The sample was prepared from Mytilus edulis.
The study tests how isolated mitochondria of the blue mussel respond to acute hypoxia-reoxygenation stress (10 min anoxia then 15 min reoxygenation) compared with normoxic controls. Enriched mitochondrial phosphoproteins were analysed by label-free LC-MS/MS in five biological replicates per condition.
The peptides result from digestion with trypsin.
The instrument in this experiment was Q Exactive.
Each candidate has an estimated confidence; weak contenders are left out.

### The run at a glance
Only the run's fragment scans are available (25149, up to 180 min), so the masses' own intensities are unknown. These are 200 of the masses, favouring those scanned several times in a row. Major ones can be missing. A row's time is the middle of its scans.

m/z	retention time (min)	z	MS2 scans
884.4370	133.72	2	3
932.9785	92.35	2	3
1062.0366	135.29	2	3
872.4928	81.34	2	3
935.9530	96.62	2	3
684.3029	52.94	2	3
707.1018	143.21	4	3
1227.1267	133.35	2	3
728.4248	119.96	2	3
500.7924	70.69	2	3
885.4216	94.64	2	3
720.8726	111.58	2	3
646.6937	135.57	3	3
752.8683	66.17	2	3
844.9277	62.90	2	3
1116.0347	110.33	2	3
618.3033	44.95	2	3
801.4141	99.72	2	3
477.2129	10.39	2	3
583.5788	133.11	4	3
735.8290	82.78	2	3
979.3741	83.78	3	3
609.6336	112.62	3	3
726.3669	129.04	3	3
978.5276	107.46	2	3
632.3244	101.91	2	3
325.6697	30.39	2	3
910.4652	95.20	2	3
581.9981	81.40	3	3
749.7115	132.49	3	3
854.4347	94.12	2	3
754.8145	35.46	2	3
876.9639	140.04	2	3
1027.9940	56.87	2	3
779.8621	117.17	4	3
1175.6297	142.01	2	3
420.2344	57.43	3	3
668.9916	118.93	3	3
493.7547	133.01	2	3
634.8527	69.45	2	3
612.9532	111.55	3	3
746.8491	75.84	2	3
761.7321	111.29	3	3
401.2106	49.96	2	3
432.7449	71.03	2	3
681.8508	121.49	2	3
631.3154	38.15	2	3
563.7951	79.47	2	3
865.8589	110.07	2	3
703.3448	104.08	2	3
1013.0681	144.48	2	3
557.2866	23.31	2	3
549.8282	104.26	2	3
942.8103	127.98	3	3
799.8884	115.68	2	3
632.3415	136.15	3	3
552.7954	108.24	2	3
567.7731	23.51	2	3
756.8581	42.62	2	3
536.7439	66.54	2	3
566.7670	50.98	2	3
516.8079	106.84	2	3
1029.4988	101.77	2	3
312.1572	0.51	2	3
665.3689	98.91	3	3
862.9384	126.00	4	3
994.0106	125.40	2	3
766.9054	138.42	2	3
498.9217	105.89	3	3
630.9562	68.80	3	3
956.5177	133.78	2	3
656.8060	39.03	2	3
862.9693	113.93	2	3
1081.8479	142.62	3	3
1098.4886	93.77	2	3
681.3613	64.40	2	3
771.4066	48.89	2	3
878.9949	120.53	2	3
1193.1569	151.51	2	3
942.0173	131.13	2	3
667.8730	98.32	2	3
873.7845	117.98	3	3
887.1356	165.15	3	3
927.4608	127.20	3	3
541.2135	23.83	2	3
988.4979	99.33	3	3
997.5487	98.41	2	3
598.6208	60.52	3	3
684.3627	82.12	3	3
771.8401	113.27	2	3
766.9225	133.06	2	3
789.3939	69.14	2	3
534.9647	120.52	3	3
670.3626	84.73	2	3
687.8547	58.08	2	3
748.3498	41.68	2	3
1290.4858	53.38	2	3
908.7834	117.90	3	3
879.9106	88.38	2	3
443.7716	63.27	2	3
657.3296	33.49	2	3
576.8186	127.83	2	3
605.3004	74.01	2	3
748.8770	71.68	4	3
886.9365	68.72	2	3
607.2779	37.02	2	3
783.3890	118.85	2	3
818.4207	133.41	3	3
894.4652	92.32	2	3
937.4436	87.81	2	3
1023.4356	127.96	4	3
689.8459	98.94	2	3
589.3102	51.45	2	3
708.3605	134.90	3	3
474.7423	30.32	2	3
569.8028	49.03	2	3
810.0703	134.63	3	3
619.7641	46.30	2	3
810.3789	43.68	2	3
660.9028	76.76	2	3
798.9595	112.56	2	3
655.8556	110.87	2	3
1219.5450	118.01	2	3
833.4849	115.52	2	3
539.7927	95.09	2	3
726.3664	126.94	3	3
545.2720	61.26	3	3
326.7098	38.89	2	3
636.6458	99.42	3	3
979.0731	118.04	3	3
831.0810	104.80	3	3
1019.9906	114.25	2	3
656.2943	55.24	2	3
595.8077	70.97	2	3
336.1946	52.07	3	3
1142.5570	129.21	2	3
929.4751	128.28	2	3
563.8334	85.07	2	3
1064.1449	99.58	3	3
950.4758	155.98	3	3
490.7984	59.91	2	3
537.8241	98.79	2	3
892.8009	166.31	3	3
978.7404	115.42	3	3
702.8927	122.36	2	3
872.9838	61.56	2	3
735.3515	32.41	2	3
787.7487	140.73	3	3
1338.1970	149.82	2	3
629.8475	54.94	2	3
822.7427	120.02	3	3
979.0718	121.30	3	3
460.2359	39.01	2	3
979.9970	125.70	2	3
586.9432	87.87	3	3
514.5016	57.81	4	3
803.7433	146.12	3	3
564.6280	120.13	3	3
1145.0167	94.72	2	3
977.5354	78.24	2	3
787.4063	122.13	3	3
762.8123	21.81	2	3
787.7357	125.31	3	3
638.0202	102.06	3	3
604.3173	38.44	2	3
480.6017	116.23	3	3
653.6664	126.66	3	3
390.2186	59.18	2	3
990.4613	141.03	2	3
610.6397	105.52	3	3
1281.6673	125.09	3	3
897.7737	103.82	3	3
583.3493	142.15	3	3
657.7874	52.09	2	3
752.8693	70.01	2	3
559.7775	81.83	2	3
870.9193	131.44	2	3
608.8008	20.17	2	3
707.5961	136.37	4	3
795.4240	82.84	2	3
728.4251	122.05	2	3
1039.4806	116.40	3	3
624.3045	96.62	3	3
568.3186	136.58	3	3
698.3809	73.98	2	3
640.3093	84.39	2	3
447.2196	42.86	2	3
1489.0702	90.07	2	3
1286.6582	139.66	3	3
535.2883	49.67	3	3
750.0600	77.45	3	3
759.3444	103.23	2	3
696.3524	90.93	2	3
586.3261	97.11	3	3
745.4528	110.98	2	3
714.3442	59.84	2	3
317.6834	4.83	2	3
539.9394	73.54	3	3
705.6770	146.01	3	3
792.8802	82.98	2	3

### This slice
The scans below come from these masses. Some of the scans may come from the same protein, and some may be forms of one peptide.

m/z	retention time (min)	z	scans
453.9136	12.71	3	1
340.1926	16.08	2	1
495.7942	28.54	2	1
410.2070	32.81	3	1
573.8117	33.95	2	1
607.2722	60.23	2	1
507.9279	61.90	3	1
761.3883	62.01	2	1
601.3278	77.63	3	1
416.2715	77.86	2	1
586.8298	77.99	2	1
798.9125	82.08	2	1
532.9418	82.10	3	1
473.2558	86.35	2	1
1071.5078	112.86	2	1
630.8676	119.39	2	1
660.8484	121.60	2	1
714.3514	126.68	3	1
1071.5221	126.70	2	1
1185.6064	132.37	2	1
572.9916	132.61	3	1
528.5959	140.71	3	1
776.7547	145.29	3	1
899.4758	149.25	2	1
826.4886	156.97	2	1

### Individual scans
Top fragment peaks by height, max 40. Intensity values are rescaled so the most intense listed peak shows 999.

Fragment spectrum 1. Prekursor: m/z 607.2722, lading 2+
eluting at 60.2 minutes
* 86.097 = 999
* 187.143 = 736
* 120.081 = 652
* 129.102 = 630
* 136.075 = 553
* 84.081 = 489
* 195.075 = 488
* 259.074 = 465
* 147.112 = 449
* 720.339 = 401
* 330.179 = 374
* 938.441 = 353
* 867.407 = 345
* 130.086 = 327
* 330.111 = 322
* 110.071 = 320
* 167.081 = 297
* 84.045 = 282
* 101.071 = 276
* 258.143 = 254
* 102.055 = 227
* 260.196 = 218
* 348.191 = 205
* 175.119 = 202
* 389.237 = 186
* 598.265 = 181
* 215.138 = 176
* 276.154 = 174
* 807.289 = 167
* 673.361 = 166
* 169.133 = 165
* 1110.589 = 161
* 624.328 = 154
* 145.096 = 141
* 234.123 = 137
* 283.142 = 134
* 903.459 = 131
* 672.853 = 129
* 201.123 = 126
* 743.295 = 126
ID: QM[+15.9949]AFTDDLEK (0.99)
Peak labels: immonium E-H2O at 84.045; immonium K-NH3 at 84.081; immonium L/I at 86.097; a1+ at 101.071; immonium E at 102.055; immonium F at 120.081; y1-H2O+ at 129.102; y1-NH3+ at 130.086; y1+ at 147.112; y2-H2O+ at 258.143; b2-NH3+ at 259.074; y2+ at 276.154; b3-NH3+ at 330.111; y3+ at 389.237; parent-H2O++ at 598.265; y6+ at 720.339; b7-H2O+ at 807.289; y7+ at 867.407; y8+ at 938.441

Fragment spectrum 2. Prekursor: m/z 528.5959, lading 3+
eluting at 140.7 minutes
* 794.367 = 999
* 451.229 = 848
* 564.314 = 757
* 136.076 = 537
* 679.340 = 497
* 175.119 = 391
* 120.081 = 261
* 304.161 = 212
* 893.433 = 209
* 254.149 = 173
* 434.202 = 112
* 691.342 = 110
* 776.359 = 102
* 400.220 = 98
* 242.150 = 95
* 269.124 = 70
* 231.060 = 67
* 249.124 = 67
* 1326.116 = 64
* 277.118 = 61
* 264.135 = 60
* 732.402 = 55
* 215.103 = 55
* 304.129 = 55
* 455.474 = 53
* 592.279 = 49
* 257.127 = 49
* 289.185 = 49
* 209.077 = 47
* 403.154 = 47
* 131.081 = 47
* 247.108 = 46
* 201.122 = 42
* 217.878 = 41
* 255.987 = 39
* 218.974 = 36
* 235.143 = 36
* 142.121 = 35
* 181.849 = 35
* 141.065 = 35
ID: GTLQQYVDDLFER (0.99)
Peak labels: immonium F at 120.081; a2+ at 131.081; immonium Y at 136.076; b2-H2O+ at 141.065; y1+ at 175.119; internal VD at 215.103; internal DD at 231.060; internal LQ at 242.150; internal FE-CO at 249.124; b3-H2O+ at 254.149; internal FE at 277.118; y2+ at 304.161; b4+ at 400.220; y3-NH3+ at 434.202; y3+ at 451.229; y4+ at 564.314; y5+ at 679.340; b6+ at 691.342; y6-H2O+ at 776.359; y6+ at 794.367; y7+ at 893.433

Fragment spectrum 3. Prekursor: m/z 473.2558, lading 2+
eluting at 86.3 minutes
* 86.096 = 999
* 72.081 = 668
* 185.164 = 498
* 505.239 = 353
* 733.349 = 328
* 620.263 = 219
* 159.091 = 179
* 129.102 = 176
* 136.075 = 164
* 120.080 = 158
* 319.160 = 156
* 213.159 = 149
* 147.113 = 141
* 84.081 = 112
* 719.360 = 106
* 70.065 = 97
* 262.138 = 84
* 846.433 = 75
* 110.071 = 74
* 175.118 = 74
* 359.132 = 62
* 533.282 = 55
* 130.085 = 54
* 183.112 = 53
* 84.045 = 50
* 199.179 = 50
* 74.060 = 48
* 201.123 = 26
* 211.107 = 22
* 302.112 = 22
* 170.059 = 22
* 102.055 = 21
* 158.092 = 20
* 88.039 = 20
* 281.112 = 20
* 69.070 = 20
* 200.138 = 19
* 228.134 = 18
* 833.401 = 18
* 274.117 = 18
ID: VLIDWGDK (0.99)
Peak labels: immonium V at 72.081; immonium K-NH3 at 84.081; immonium L/I at 86.096; immonium D at 88.039; y1-H2O+ at 129.102; y1-NH3+ at 130.085; y1+ at 147.113; immonium W at 159.091; a2+ at 185.164; b2+ at 213.159; y2+ at 262.138; internal DW-CO at 274.117; internal DW at 302.112; y3+ at 319.160; internal DWG at 359.132; y4+ at 505.239; y5+ at 620.263; y6+ at 733.349; y7+ at 846.433

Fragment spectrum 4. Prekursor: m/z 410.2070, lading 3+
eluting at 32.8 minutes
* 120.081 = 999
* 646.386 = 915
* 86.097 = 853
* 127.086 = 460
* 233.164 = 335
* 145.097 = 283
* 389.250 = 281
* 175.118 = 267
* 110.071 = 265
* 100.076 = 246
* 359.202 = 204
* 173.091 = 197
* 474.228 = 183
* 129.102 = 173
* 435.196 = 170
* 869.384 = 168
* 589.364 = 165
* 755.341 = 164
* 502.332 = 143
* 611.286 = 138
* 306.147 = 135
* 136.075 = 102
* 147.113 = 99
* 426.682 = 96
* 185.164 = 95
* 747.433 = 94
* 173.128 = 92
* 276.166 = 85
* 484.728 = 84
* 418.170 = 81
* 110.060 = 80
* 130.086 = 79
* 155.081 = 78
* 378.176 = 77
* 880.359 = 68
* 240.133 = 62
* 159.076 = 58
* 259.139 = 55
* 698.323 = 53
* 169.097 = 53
ID: FIVNGSHDSPR (0.99)
Peak labels: immonium L/I at 86.097; immonium H at 110.071; immonium F at 120.081; y1+ at 175.118; a2+ at 233.164; y5++ at 306.147; y3+ at 359.202; y7++ at 378.176; y8-NH3++ at 426.682; y8++ at 435.196; y4+ at 474.228; y9++ at 484.728; y5+ at 611.286; y6+ at 698.323; y7+ at 755.341; y8+ at 869.384
Apparently also in the isolation window: ATGSLLTR/2 at m/z 409.74, with b2+ at 173.091; y2+ at 276.166; y3+ at 389.250; y4+ at 502.332; y5+ at 589.364; y6+ at 646.386; y7+ at 747.433

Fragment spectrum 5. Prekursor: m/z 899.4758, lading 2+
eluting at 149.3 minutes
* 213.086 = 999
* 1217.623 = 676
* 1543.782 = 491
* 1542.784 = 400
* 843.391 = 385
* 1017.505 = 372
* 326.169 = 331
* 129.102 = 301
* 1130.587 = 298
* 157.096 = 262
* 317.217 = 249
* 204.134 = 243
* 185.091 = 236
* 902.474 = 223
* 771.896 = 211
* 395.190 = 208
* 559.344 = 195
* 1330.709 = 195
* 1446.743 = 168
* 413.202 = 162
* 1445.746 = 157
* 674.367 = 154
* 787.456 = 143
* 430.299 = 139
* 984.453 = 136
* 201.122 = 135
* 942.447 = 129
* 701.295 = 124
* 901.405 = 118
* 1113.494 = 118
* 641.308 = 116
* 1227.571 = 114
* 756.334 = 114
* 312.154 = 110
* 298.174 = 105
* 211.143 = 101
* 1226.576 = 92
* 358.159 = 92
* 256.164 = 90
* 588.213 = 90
ID: GVVPDISLDDLDELLGK (0.99)
Peak labels: a2+ at 129.102; b2+ at 157.096; internal PD-CO at 185.091; internal IS at 201.122; y2+ at 204.134; internal PD at 213.086; b3+ at 256.164; internal VPD at 312.154; y3+ at 317.217; internal PDI at 326.169; internal LDE at 358.159; internal PDIS at 413.202; y4+ at 430.299; y5+ at 559.344; internal PDISLD at 641.308; y6+ at 674.367; y14++ at 771.896; y7+ at 787.456; y8+ at 902.474; y9+ at 1017.505; y10+ at 1130.587; y11+ at 1217.623; y12+ at 1330.709; y13+ at 1445.746; y13+ M+1 at 1446.743; y14+ at 1542.784; y14+ M+1 at 1543.782

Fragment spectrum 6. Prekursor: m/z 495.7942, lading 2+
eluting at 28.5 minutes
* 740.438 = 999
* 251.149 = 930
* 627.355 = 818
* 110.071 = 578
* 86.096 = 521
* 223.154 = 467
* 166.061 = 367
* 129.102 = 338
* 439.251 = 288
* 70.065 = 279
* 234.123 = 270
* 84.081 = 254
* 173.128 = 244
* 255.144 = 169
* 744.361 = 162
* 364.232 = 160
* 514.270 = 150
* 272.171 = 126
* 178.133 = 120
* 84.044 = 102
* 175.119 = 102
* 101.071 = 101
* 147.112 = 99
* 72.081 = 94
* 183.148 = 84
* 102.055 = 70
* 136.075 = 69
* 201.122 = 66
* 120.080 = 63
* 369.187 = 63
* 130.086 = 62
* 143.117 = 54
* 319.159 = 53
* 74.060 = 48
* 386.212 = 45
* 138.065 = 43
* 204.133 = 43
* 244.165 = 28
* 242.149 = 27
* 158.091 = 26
ID: LHIIQNPR (0.99)
Peak labels: immonium P at 70.065; immonium Q-NH3 at 84.044; immonium L/I at 86.096; immonium Q at 101.071; immonium H at 110.071; y1-NH3+ at 158.091; y1+ at 175.119; a2+ at 223.154; internal IQ at 242.149; b2+ at 251.149; y2-NH3+ at 255.144; y2+ at 272.171; b3+ at 364.232; y3-NH3+ at 369.187; y3+ at 386.212; y7++ at 439.251; y4+ at 514.270; y5+ at 627.355; y6+ at 740.438

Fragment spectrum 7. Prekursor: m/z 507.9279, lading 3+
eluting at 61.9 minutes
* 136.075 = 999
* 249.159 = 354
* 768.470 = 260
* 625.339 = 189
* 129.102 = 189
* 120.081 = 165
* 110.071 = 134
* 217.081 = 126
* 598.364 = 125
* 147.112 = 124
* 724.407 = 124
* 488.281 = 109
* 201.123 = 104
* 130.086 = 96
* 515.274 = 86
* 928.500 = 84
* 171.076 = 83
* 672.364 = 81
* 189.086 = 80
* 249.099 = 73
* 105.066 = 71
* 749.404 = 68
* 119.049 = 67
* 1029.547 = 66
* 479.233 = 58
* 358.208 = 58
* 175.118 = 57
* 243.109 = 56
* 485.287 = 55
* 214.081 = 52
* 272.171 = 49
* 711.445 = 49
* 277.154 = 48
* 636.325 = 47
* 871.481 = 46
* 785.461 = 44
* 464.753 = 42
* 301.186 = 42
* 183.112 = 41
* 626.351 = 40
ID: YLTDTGFVHNQVK (0.99)
Peak labels: immonium H at 110.071; immonium F at 120.081; y1-H2O+ at 129.102; y1-NH3+ at 130.086; immonium Y at 136.075; y1+ at 147.112; internal TD-CO at 189.086; internal TD at 217.081; internal NQ at 243.109; a2+ at 249.159; b2+ at 277.154; y8++ at 464.753; internal VHNQ at 479.233; y4+ at 488.281; y9++ at 515.274; y5+ at 625.339; y6+ at 724.407; y7+ at 871.481; y8+ at 928.500; y9+ at 1029.547

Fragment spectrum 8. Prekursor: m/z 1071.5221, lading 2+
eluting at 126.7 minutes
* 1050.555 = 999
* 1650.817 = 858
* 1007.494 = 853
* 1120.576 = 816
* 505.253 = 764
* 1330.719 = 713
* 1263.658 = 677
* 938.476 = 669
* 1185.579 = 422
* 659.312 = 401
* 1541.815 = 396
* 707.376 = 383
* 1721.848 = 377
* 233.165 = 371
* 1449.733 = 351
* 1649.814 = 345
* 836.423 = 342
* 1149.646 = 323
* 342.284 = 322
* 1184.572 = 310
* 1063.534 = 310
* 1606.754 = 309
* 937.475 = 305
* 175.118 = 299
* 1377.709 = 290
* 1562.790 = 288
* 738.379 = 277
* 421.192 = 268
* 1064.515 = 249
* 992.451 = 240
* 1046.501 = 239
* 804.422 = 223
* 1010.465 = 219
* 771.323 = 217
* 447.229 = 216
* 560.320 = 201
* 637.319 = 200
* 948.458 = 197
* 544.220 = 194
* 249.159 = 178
ID: FIC[+57.0215]ASNANNVLTEFINTGR selected as M+1 (0.50) / FIC[+57.0215]ASNAN[+0.9840]NVLTEFINTGR (0.35) / FIC[+57.0215]ASN[+0.9840]ANNVLTEFINTGR (0.15)
The extra dalton could be deamidation or an isotope peak.
Peak labels (best match): y1+ at 175.118; a2+ at 233.165; b3+ at 421.192; y4+ at 447.229; y5+ at 560.320; y6+ at 707.376; y7+ at 836.423; y8+ at 937.475; y8+ M+1 at 938.476; y9+ at 1050.555; y10+ at 1149.646; y11+ at 1263.658; y12+ at 1377.709; y14+ at 1562.790; y15+ at 1649.814; y15+ M+1 at 1650.817

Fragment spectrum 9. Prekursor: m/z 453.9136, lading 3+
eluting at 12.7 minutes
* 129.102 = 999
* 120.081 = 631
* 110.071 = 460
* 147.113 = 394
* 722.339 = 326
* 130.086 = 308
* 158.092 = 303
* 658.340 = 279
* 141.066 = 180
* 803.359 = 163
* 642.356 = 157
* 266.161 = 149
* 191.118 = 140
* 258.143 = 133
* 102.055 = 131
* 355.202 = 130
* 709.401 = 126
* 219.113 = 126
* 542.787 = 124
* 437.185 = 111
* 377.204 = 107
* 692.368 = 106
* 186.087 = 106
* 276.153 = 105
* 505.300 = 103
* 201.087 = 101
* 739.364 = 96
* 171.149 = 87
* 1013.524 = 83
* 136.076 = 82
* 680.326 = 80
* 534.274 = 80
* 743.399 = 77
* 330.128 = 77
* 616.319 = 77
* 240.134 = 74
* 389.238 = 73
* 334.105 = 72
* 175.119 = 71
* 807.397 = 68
ID: KFAEEIHKTEK (0.99)
Peak labels: immonium E at 102.055; immonium H at 110.071; immonium F at 120.081; y1-H2O+ at 129.102; y1-NH3+ at 130.086; y1+ at 147.113; y2-H2O+ at 258.143; y2+ at 276.153; internal AEE at 330.128; y3+ at 377.204; y4+ at 505.300; b9-NH3++ at 534.274; b9++ at 542.787; y10++ at 616.319; y5+ at 642.356; y8+ at 1013.524

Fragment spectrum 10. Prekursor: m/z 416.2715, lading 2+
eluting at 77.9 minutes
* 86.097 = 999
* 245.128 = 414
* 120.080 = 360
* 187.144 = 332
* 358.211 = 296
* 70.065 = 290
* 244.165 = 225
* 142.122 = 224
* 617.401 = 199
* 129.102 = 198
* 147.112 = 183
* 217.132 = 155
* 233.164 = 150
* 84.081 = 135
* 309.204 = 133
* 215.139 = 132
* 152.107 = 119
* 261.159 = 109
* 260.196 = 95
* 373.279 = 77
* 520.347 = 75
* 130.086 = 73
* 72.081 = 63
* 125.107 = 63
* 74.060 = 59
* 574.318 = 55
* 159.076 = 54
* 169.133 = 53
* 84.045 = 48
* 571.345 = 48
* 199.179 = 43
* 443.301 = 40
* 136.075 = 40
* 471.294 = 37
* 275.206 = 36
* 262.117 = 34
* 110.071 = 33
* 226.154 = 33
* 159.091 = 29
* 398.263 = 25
ID: LTPFIIK (0.99)
Peak labels: immonium P at 70.065; immonium T at 74.060; immonium K-NH3 at 84.081; immonium L/I at 86.097; immonium F at 120.080; y1-H2O+ at 129.102; y1-NH3+ at 130.086; y1+ at 147.112; a2+ at 187.144; b2+ at 215.139; internal PF-CO at 217.132; internal FI-CO at 233.164; internal PF at 245.128; y2+ at 260.196; internal FI at 261.159; y5++ at 309.204; internal PFI at 358.211; y3+ at 373.279; internal PFII at 471.294; y4+ at 520.347; y5+ at 617.401

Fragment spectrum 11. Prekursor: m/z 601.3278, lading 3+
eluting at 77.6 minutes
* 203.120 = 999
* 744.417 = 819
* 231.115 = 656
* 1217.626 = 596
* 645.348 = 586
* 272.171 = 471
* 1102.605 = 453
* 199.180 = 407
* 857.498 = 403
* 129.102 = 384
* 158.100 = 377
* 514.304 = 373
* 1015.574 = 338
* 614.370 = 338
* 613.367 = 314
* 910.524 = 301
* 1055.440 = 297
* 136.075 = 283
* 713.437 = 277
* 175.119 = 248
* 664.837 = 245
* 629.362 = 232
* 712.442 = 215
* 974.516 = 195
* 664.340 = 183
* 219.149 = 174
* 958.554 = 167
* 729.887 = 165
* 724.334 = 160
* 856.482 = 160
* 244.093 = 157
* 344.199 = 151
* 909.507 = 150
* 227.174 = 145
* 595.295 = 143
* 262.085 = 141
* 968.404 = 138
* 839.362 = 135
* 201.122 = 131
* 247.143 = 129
ID: MVILQDSGTIVMNKPR (0.90)
Peak labels: y1+ at 175.119; internal IL-CO at 199.180; a2+ at 203.120; internal IL at 227.174; b2+ at 231.115; internal QD at 244.093; y2+ at 272.171; b3+ at 344.199; y4+ at 514.304; y5+ at 645.348; y12-H2O++ at 664.340; y12-NH3++ at 664.837; y13++ at 729.887; y6+ at 744.417; y7+ at 857.498; y8+ at 958.554; y9+ at 1015.574; y10+ at 1102.605; y11+ at 1217.626

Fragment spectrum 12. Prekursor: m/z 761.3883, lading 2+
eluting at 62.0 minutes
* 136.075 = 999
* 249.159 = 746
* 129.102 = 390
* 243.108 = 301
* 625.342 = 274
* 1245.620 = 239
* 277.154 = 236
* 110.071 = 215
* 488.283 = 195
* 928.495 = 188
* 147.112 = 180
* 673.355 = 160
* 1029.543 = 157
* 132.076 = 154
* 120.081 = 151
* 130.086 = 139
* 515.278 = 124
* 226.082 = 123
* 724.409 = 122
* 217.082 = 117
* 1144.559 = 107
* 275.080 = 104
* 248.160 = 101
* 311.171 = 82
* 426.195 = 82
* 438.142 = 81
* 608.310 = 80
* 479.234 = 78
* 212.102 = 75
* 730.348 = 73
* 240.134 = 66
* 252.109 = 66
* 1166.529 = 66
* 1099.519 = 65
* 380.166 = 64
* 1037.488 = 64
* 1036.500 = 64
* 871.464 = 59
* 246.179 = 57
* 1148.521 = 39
The same neutral mass as scan 7, in a different charge state and at about the same time. The peaks in common include that scan's y1+, y4+, y5+, y6+, y7+, y8+, y9+ and y9++.
ID: YLTDTGFVHNQVK (0.99)
Peak labels: immonium H at 110.071; immonium F at 120.081; y1-H2O+ at 129.102; y1-NH3+ at 130.086; immonium Y at 136.075; y1+ at 147.112; internal TD at 217.082; internal NQ at 243.108; y2+ at 246.179; a2+ at 249.159; internal HN at 252.109; b2+ at 277.154; internal HNQ at 380.166; internal VHNQ at 479.234; y4+ at 488.283; y9++ at 515.278; y5-NH3+ at 608.310; y5+ at 625.342; y6+ at 724.409; y7+ at 871.464; y8+ at 928.495; y9+ at 1029.543; y10+ at 1144.559; b10+ at 1148.521; y11+ at 1245.620

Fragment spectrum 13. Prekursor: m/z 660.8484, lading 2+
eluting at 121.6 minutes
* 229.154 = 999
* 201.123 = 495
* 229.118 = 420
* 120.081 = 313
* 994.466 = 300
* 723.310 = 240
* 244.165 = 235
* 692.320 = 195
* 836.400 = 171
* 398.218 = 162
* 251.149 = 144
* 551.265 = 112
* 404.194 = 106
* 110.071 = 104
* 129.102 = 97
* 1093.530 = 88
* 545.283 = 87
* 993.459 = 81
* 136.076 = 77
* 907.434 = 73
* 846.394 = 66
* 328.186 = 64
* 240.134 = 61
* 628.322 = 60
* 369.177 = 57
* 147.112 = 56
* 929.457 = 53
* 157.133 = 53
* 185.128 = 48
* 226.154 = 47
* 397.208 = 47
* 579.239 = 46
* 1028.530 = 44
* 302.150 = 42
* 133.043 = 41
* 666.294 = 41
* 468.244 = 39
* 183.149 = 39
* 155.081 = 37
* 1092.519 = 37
ID: no peptide assigned
Seems to contain ions of: DLVSAIGDFC[+57.0215]PK/2 at m/z 661.33, with y1+ at 147.112; b2+ at 229.118; y2+ at 244.165; b3+ at 328.186; y3+ at 404.194; y4+ at 551.265; y5+ at 666.294; y6+ at 723.310; y7+ at 836.400; y8+ at 907.434; y9+ at 994.466; y10+ at 1093.530

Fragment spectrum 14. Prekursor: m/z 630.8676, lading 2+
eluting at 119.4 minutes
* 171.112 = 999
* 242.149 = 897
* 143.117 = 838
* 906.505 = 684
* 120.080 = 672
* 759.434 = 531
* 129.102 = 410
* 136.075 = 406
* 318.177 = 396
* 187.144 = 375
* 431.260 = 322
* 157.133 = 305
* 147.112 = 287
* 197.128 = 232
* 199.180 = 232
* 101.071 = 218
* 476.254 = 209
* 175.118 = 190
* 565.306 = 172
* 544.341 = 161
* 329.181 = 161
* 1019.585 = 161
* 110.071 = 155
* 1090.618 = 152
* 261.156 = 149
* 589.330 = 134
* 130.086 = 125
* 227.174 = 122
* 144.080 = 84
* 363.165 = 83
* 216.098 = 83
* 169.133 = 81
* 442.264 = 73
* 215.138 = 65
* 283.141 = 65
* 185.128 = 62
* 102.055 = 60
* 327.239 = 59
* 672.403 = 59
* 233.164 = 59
ID: GLALFSQLIGNK (0.99)
Peak labels: immonium Q at 101.071; immonium F at 120.080; y1-H2O+ at 129.102; y1-NH3+ at 130.086; a2+ at 143.117; y1+ at 147.112; internal LA-CO at 157.133; b2+ at 171.112; internal LA at 185.128; internal LI-CO at 199.180; internal SQ at 216.098; internal LI at 227.174; b3+ at 242.149; y2+ at 261.156; y3+ at 318.177; internal SQL at 329.181; internal FSQ at 363.165; y4+ at 431.260; internal SQLI at 442.264; y5+ at 544.341; b6+ at 589.330; y6+ at 672.403; y7+ at 759.434; y8+ at 906.505; y9+ at 1019.585; y10+ at 1090.618

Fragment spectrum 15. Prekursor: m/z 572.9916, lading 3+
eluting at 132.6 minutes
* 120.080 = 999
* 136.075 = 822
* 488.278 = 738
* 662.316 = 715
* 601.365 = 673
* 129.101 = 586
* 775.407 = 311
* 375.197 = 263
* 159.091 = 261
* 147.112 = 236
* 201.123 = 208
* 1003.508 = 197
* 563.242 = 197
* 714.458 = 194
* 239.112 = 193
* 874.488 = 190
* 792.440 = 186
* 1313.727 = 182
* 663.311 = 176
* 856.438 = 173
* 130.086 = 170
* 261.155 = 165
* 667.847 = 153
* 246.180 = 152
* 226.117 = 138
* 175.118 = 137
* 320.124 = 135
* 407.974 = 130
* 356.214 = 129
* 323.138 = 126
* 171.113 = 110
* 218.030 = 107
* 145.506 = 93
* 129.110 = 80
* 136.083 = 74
ID: DKATM[+15.9949]VLVELLLNNK (0.99)
Peak labels: y1-H2O+ at 129.101; y1-NH3+ at 130.086; y1+ at 147.112; b2-H2O+ at 226.117; y2+ at 261.155; internal ATM[+15.9949] at 320.124; internal ELL at 356.214; y3+ at 375.197; y4+ at 488.278; b5+ at 563.242; y5+ at 601.365; b6+ at 662.316; y6+ at 714.458; b7+ at 775.407; b9+ at 1003.508

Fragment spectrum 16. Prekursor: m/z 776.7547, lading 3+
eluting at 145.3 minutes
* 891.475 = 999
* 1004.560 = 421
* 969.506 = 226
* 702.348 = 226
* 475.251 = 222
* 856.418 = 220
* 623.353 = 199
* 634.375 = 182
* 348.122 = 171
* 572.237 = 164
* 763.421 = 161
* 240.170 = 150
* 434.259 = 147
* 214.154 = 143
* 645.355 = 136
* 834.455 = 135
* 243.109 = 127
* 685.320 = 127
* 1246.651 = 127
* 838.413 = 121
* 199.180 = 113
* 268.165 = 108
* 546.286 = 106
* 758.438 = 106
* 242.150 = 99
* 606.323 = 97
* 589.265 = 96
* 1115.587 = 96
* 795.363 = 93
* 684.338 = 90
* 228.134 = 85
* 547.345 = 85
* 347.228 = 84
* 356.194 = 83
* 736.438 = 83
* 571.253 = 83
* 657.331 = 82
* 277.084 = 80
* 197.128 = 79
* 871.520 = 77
ID: QIAEM[+15.9949]LPGILNQLGAESLSSLK (0.99)
Peak labels: a2+ at 214.154; internal LN at 228.134; b2+ at 242.150; internal NQ at 243.109; internal LPG at 268.165; internal EM[+15.9949] at 277.084; y3+ at 347.228; internal AEM[+15.9949] at 348.122; internal LNQ at 356.194; y4+ at 434.259; y5+ at 547.345; b5-H2O+ at 571.253; b5-NH3+ at 572.237; b5+ at 589.265; internal PGILNQ at 623.353; y6+ at 634.375; b6-H2O+ at 684.338; b6-NH3+ at 685.320; b6+ at 702.348; y7+ at 763.421; y8+ at 834.455; b8-H2O+ at 838.413; b8+ at 856.418; y9+ at 891.475; b9+ at 969.506; y10+ at 1004.560; y11-NH3+ at 1115.587; y12+ at 1246.651

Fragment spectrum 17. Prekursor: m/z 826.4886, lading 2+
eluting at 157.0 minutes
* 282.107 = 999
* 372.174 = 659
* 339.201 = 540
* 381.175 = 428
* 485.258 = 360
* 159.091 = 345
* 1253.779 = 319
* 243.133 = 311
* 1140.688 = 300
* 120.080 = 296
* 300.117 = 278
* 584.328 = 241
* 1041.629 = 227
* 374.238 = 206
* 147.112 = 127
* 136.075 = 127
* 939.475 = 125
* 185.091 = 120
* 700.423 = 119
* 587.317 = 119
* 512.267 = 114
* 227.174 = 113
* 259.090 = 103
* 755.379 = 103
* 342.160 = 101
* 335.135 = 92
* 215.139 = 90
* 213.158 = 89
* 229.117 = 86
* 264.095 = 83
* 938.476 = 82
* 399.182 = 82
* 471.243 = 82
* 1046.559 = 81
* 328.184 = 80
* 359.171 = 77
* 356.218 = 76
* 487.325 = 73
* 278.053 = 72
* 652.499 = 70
ID: DPSVIVDLLNVLNLK (0.99)
Peak labels: y1+ at 147.112; a2+ at 185.091; internal VI at 213.158; internal LL at 227.174; internal DL at 229.117; b3-H2O+ at 282.107; b3+ at 300.117; internal IVD at 328.184; y3+ at 374.238; b4-H2O+ at 381.175; b4+ at 399.182; y4+ at 487.325; b5+ at 512.267; y6+ at 700.423; y9+ at 1041.629; y10+ at 1140.688; y11+ at 1253.779

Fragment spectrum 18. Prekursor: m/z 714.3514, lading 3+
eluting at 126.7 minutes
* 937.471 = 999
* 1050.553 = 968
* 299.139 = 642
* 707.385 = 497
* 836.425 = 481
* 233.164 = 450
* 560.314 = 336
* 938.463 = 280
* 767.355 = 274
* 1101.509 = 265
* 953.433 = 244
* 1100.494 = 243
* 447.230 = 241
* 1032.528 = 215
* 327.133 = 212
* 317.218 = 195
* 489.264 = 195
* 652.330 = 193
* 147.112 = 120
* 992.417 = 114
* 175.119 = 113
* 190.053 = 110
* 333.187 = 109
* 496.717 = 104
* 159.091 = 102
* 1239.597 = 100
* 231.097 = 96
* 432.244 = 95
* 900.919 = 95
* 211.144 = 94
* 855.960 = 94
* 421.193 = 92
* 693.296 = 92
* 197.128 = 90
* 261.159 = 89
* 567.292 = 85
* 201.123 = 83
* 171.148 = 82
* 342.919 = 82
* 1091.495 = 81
ID: FIC[+57.0215]ASNANNVLTEFINTGR (0.99)
Peak labels: y1+ at 175.119; internal TE at 231.097; a2+ at 233.164; b2+ at 261.159; y3+ at 333.187; b3+ at 421.193; y4+ at 447.230; y5+ at 560.314; b6+ at 693.296; y6+ at 707.385; y7+ at 836.425; y8+ at 937.471; b9+ at 992.417; y9-H2O+ at 1032.528; y9+ at 1050.553; b10+ at 1091.495

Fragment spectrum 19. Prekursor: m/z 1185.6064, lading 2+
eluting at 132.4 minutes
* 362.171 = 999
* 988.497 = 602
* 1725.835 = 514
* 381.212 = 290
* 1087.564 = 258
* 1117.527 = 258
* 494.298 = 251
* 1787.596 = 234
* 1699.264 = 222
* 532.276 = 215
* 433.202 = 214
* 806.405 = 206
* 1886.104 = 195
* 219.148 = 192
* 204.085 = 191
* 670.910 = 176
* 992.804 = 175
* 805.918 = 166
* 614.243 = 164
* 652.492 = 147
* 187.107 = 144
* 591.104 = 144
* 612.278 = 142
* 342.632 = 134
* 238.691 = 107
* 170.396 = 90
ID: unknown

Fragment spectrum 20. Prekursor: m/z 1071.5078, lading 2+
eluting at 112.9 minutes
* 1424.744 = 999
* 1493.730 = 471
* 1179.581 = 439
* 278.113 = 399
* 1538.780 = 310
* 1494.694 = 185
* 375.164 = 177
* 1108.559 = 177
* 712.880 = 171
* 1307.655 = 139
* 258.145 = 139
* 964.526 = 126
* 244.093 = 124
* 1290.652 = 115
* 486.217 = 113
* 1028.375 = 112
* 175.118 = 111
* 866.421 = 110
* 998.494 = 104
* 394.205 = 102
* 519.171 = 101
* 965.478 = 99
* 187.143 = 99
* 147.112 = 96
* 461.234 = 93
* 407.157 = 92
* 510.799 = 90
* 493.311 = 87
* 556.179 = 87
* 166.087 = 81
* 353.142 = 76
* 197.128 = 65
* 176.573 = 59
ID: YNEELWQALEEDEFAKK (0.99)
Peak labels: y1+ at 147.112; b2+ at 278.113; b3+ at 407.157; internal NEEL at 486.217; y4+ at 493.311; b4-NH3+ at 519.171; y7+ at 866.421; y9+ at 1108.559; y10+ at 1179.581; y11+ at 1307.655; y12+ at 1493.730

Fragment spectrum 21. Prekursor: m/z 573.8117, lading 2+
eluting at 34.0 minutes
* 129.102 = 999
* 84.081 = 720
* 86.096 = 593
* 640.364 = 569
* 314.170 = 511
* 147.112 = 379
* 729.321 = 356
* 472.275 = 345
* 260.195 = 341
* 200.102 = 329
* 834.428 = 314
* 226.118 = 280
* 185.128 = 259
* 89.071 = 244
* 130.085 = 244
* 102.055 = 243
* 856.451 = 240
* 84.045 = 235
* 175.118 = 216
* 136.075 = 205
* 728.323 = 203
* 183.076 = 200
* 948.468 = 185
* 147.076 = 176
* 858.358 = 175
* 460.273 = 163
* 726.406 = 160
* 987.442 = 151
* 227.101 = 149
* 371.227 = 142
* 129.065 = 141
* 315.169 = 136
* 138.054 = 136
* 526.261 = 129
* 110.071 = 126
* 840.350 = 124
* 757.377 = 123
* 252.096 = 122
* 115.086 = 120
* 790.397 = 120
ID: unidentified

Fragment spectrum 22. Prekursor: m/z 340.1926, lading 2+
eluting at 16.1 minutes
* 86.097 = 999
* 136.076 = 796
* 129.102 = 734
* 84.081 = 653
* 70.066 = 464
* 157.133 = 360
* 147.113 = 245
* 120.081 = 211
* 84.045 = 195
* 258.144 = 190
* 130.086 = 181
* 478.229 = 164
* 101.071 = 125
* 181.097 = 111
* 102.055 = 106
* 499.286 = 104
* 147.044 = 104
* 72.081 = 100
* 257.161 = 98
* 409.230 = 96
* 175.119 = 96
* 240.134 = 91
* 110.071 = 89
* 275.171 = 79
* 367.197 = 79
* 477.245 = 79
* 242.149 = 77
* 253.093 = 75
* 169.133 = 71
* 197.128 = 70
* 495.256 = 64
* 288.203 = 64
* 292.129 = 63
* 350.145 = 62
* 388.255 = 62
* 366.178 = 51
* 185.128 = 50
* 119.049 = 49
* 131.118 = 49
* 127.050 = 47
ID: VTGFAGK (0.40)
Peak labels: immonium V at 72.081; immonium K-NH3 at 84.081; immonium F at 120.081; y1-H2O+ at 129.102; y1-NH3+ at 130.086; y1+ at 147.113; y5++ at 240.134; y3-H2O+ at 257.161; b3+ at 258.144; y3+ at 275.171

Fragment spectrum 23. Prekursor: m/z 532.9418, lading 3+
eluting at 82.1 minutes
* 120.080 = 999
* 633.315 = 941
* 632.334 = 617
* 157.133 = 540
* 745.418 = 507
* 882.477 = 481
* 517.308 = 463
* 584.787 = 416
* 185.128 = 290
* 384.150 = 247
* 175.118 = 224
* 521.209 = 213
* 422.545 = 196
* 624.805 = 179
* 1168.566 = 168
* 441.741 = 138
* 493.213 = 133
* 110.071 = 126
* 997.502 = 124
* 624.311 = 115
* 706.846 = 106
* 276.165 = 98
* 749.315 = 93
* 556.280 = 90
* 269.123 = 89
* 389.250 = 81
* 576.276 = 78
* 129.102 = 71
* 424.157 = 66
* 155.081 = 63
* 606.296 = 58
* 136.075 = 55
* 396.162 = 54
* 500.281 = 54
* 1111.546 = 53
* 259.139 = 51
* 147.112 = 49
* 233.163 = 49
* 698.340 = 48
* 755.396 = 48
ID: ALFPGNDHIDQLTR (0.99)
Peak labels: immonium H at 110.071; immonium F at 120.080; internal PG at 155.081; a2+ at 157.133; y1+ at 175.118; b2+ at 185.128; y2-NH3+ at 259.139; internal PGN at 269.123; y2+ at 276.165; internal PGND at 384.150; y3+ at 389.250; y11+++ at 422.545; internal GNDH at 424.157; y7++ at 441.741; y4-NH3+ at 500.281; y4+ at 517.308; internal PGNDH at 521.209; y9++ at 556.280; y10-NH3++ at 576.276; y10++ at 584.787; y11-H2O++ at 624.311; y11-NH3++ at 624.805; y5+ at 632.334; y11++ at 633.315; y12-NH3++ at 698.340; y12++ at 706.846; y6+ at 745.418; y7+ at 882.477; y8+ at 997.502; y9+ at 1111.546; y10+ at 1168.566

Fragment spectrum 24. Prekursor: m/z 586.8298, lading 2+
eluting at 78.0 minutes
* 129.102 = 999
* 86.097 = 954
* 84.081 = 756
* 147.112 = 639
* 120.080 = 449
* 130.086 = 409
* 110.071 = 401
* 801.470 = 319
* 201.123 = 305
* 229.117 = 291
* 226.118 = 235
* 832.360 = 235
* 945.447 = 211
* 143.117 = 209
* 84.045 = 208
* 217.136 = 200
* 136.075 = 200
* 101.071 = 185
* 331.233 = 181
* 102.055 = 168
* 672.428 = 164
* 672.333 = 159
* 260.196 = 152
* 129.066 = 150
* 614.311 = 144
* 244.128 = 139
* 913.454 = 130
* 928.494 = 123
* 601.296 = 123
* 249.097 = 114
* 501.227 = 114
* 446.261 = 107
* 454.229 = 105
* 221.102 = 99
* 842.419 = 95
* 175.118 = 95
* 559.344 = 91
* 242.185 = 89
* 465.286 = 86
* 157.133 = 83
ID: GADKELLDALK (0.99)
Peak labels: immonium E-H2O at 84.045; immonium K-NH3 at 84.081; immonium L/I at 86.097; a2+ at 101.071; immonium E at 102.055; b2+ at 129.066; y1-H2O+ at 129.102; y1-NH3+ at 130.086; y1+ at 147.112; y2-H2O+ at 242.185; y2+ at 260.196; y3+ at 331.233; y4+ at 446.261; y8++ at 465.286; b5+ at 501.227; y5+ at 559.344; b6+ at 614.311; y6+ at 672.428; y7+ at 801.470; b8+ at 842.419; b9+ at 913.454
Apparently also in the isolation window: VELC[+57.0215]AFSGYK/2 at m/z 587.29, with b2+ at 229.117; y4+ at 454.229; y5+ at 601.296; y6+ at 672.333; y7+ at 832.360; y8+ at 945.447

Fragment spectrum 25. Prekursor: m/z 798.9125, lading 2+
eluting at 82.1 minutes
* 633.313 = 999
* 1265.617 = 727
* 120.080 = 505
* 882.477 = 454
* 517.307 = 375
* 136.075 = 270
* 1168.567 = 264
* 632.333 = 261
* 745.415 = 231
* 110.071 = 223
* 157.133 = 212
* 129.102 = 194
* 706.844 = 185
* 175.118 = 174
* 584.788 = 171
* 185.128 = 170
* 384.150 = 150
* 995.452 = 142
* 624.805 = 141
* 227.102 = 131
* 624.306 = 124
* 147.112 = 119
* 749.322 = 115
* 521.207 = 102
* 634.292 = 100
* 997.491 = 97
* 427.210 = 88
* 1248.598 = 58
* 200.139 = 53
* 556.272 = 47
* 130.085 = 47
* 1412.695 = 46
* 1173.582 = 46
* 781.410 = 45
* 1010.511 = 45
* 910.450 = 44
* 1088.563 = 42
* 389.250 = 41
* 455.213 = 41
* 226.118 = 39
Same neutral mass as scan 23, at another charge and at about the same time. Recurring here: that scan's y5+, y6+, y7+, y9++, y10+, y10++, y11++ and y12++.
ID: ALFPGNDHIDQLTR (0.99)
Peak labels: immonium H at 110.071; immonium F at 120.080; a2+ at 157.133; y1+ at 175.118; b2+ at 185.128; internal PGND at 384.150; y3+ at 389.250; y4+ at 517.307; internal PGNDH at 521.207; y9++ at 556.272; y10++ at 584.788; y11-H2O++ at 624.306; y11-NH3++ at 624.805; y5+ at 632.333; y11++ at 633.313; internal PGNDHI at 634.292; y12++ at 706.844; y6+ at 745.415; y7+ at 882.477; y10+ at 1168.567; y11-NH3+ at 1248.598; y11+ at 1265.617; y12+ at 1412.695

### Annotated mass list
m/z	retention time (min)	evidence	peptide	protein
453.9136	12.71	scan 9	KFAEEIHKTEK	RDH12 (A0A8S3RUL3)
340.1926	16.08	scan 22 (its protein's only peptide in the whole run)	VTGFAGK (only a guess)	Uncharacterized protein (A0A8S3V092), if the peptide is right (rests on one peptide)
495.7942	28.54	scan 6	LHIIQNPR	PLXNA (A0A8S3PQ76)
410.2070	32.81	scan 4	FIVNGSHDSPR	Eukaryotic translation initiation factor 5 (A0A8S3QMP5)
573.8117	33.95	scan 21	unknown	-
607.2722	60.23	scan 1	QM[+15.9949]AFTDDLEK	Eukaryotic translation initiation factor 5 (A0A8S3QMP5)
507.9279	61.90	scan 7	YLTDTGFVHNQVK	PLXNA (A0A8S3PQ76)
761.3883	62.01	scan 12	YLTDTGFVHNQVK	PLXNA (A0A8S3PQ76)
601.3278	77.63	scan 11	MVILQDSGTIVMNKPR	NRCAM (A0A8S3Q1P9)
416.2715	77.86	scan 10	LTPFIIK	Eukaryotic translation initiation factor 5 (A0A8S3QMP5)
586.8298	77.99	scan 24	GADKELLDALK	MYO1 (A0A8S3TLV4)
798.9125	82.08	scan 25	ALFPGNDHIDQLTR	mitogen-activated protein kinase (A0A8S3TJ04)
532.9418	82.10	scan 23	ALFPGNDHIDQLTR	mitogen-activated protein kinase (A0A8S3TJ04)
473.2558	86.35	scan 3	VLIDWGDK	Eukaryotic translation initiation factor 5 (A0A8S3QMP5)
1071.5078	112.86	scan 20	YNEELWQALEEDEFAKK	PLXNA (A0A8S3PQ76)
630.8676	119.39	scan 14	GLALFSQLIGNK	PLXNA (A0A8S3PQ76)
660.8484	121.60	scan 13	unknown	-
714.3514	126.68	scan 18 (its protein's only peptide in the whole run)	FIC[+57.0215]ASNANNVLTEFINTGR	Threonine synthase-like 1 (A0A8S3THS4) (rests on one peptide)
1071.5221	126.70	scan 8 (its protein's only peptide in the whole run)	FIC[+57.0215]ASNANNVLTEFINTGR selected as M+1 (uncertain)	Threonine synthase-like 1 (A0A8S3THS4) (rests on one peptide)
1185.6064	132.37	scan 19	unknown	-
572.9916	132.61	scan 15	DKATM[+15.9949]VLVELLLNNK	Eukaryotic translation initiation factor 5 (A0A8S3QMP5)
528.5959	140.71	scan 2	GTLQQYVDDLFER	PLXNA (A0A8S3PQ76)
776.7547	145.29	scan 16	QIAEM[+15.9949]LPGILNQLGAESLSSLK	Transcription factor BTF3 (A0A8S3Q9C1)
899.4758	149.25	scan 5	GVVPDISLDDLDELLGK	TMOD (A0A8S3QS36)
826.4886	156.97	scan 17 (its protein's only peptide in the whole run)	DPSVIVDLLNVLNLK	KATNB1 (rests on one peptide)

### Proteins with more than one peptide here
- Scans 1, 3, 4, 10 and 15: 5 peptides of Eukaryotic translation initiation factor 5 (MEDL_11671, A0A8S3QMP5). These scans cover residues 78-88, 141-147, 239-248, 289-303 and 365-372 of its 440 residues.
- Scans 2, 6, 7, 12, 14 and 20: 5 peptides of PLXNA (MEDL_1020, A0A8S3PQ76). These scans cover residues 631-638, 742-754, 935-946, 1282-1294 and 1456-1472 of its 1513 residues.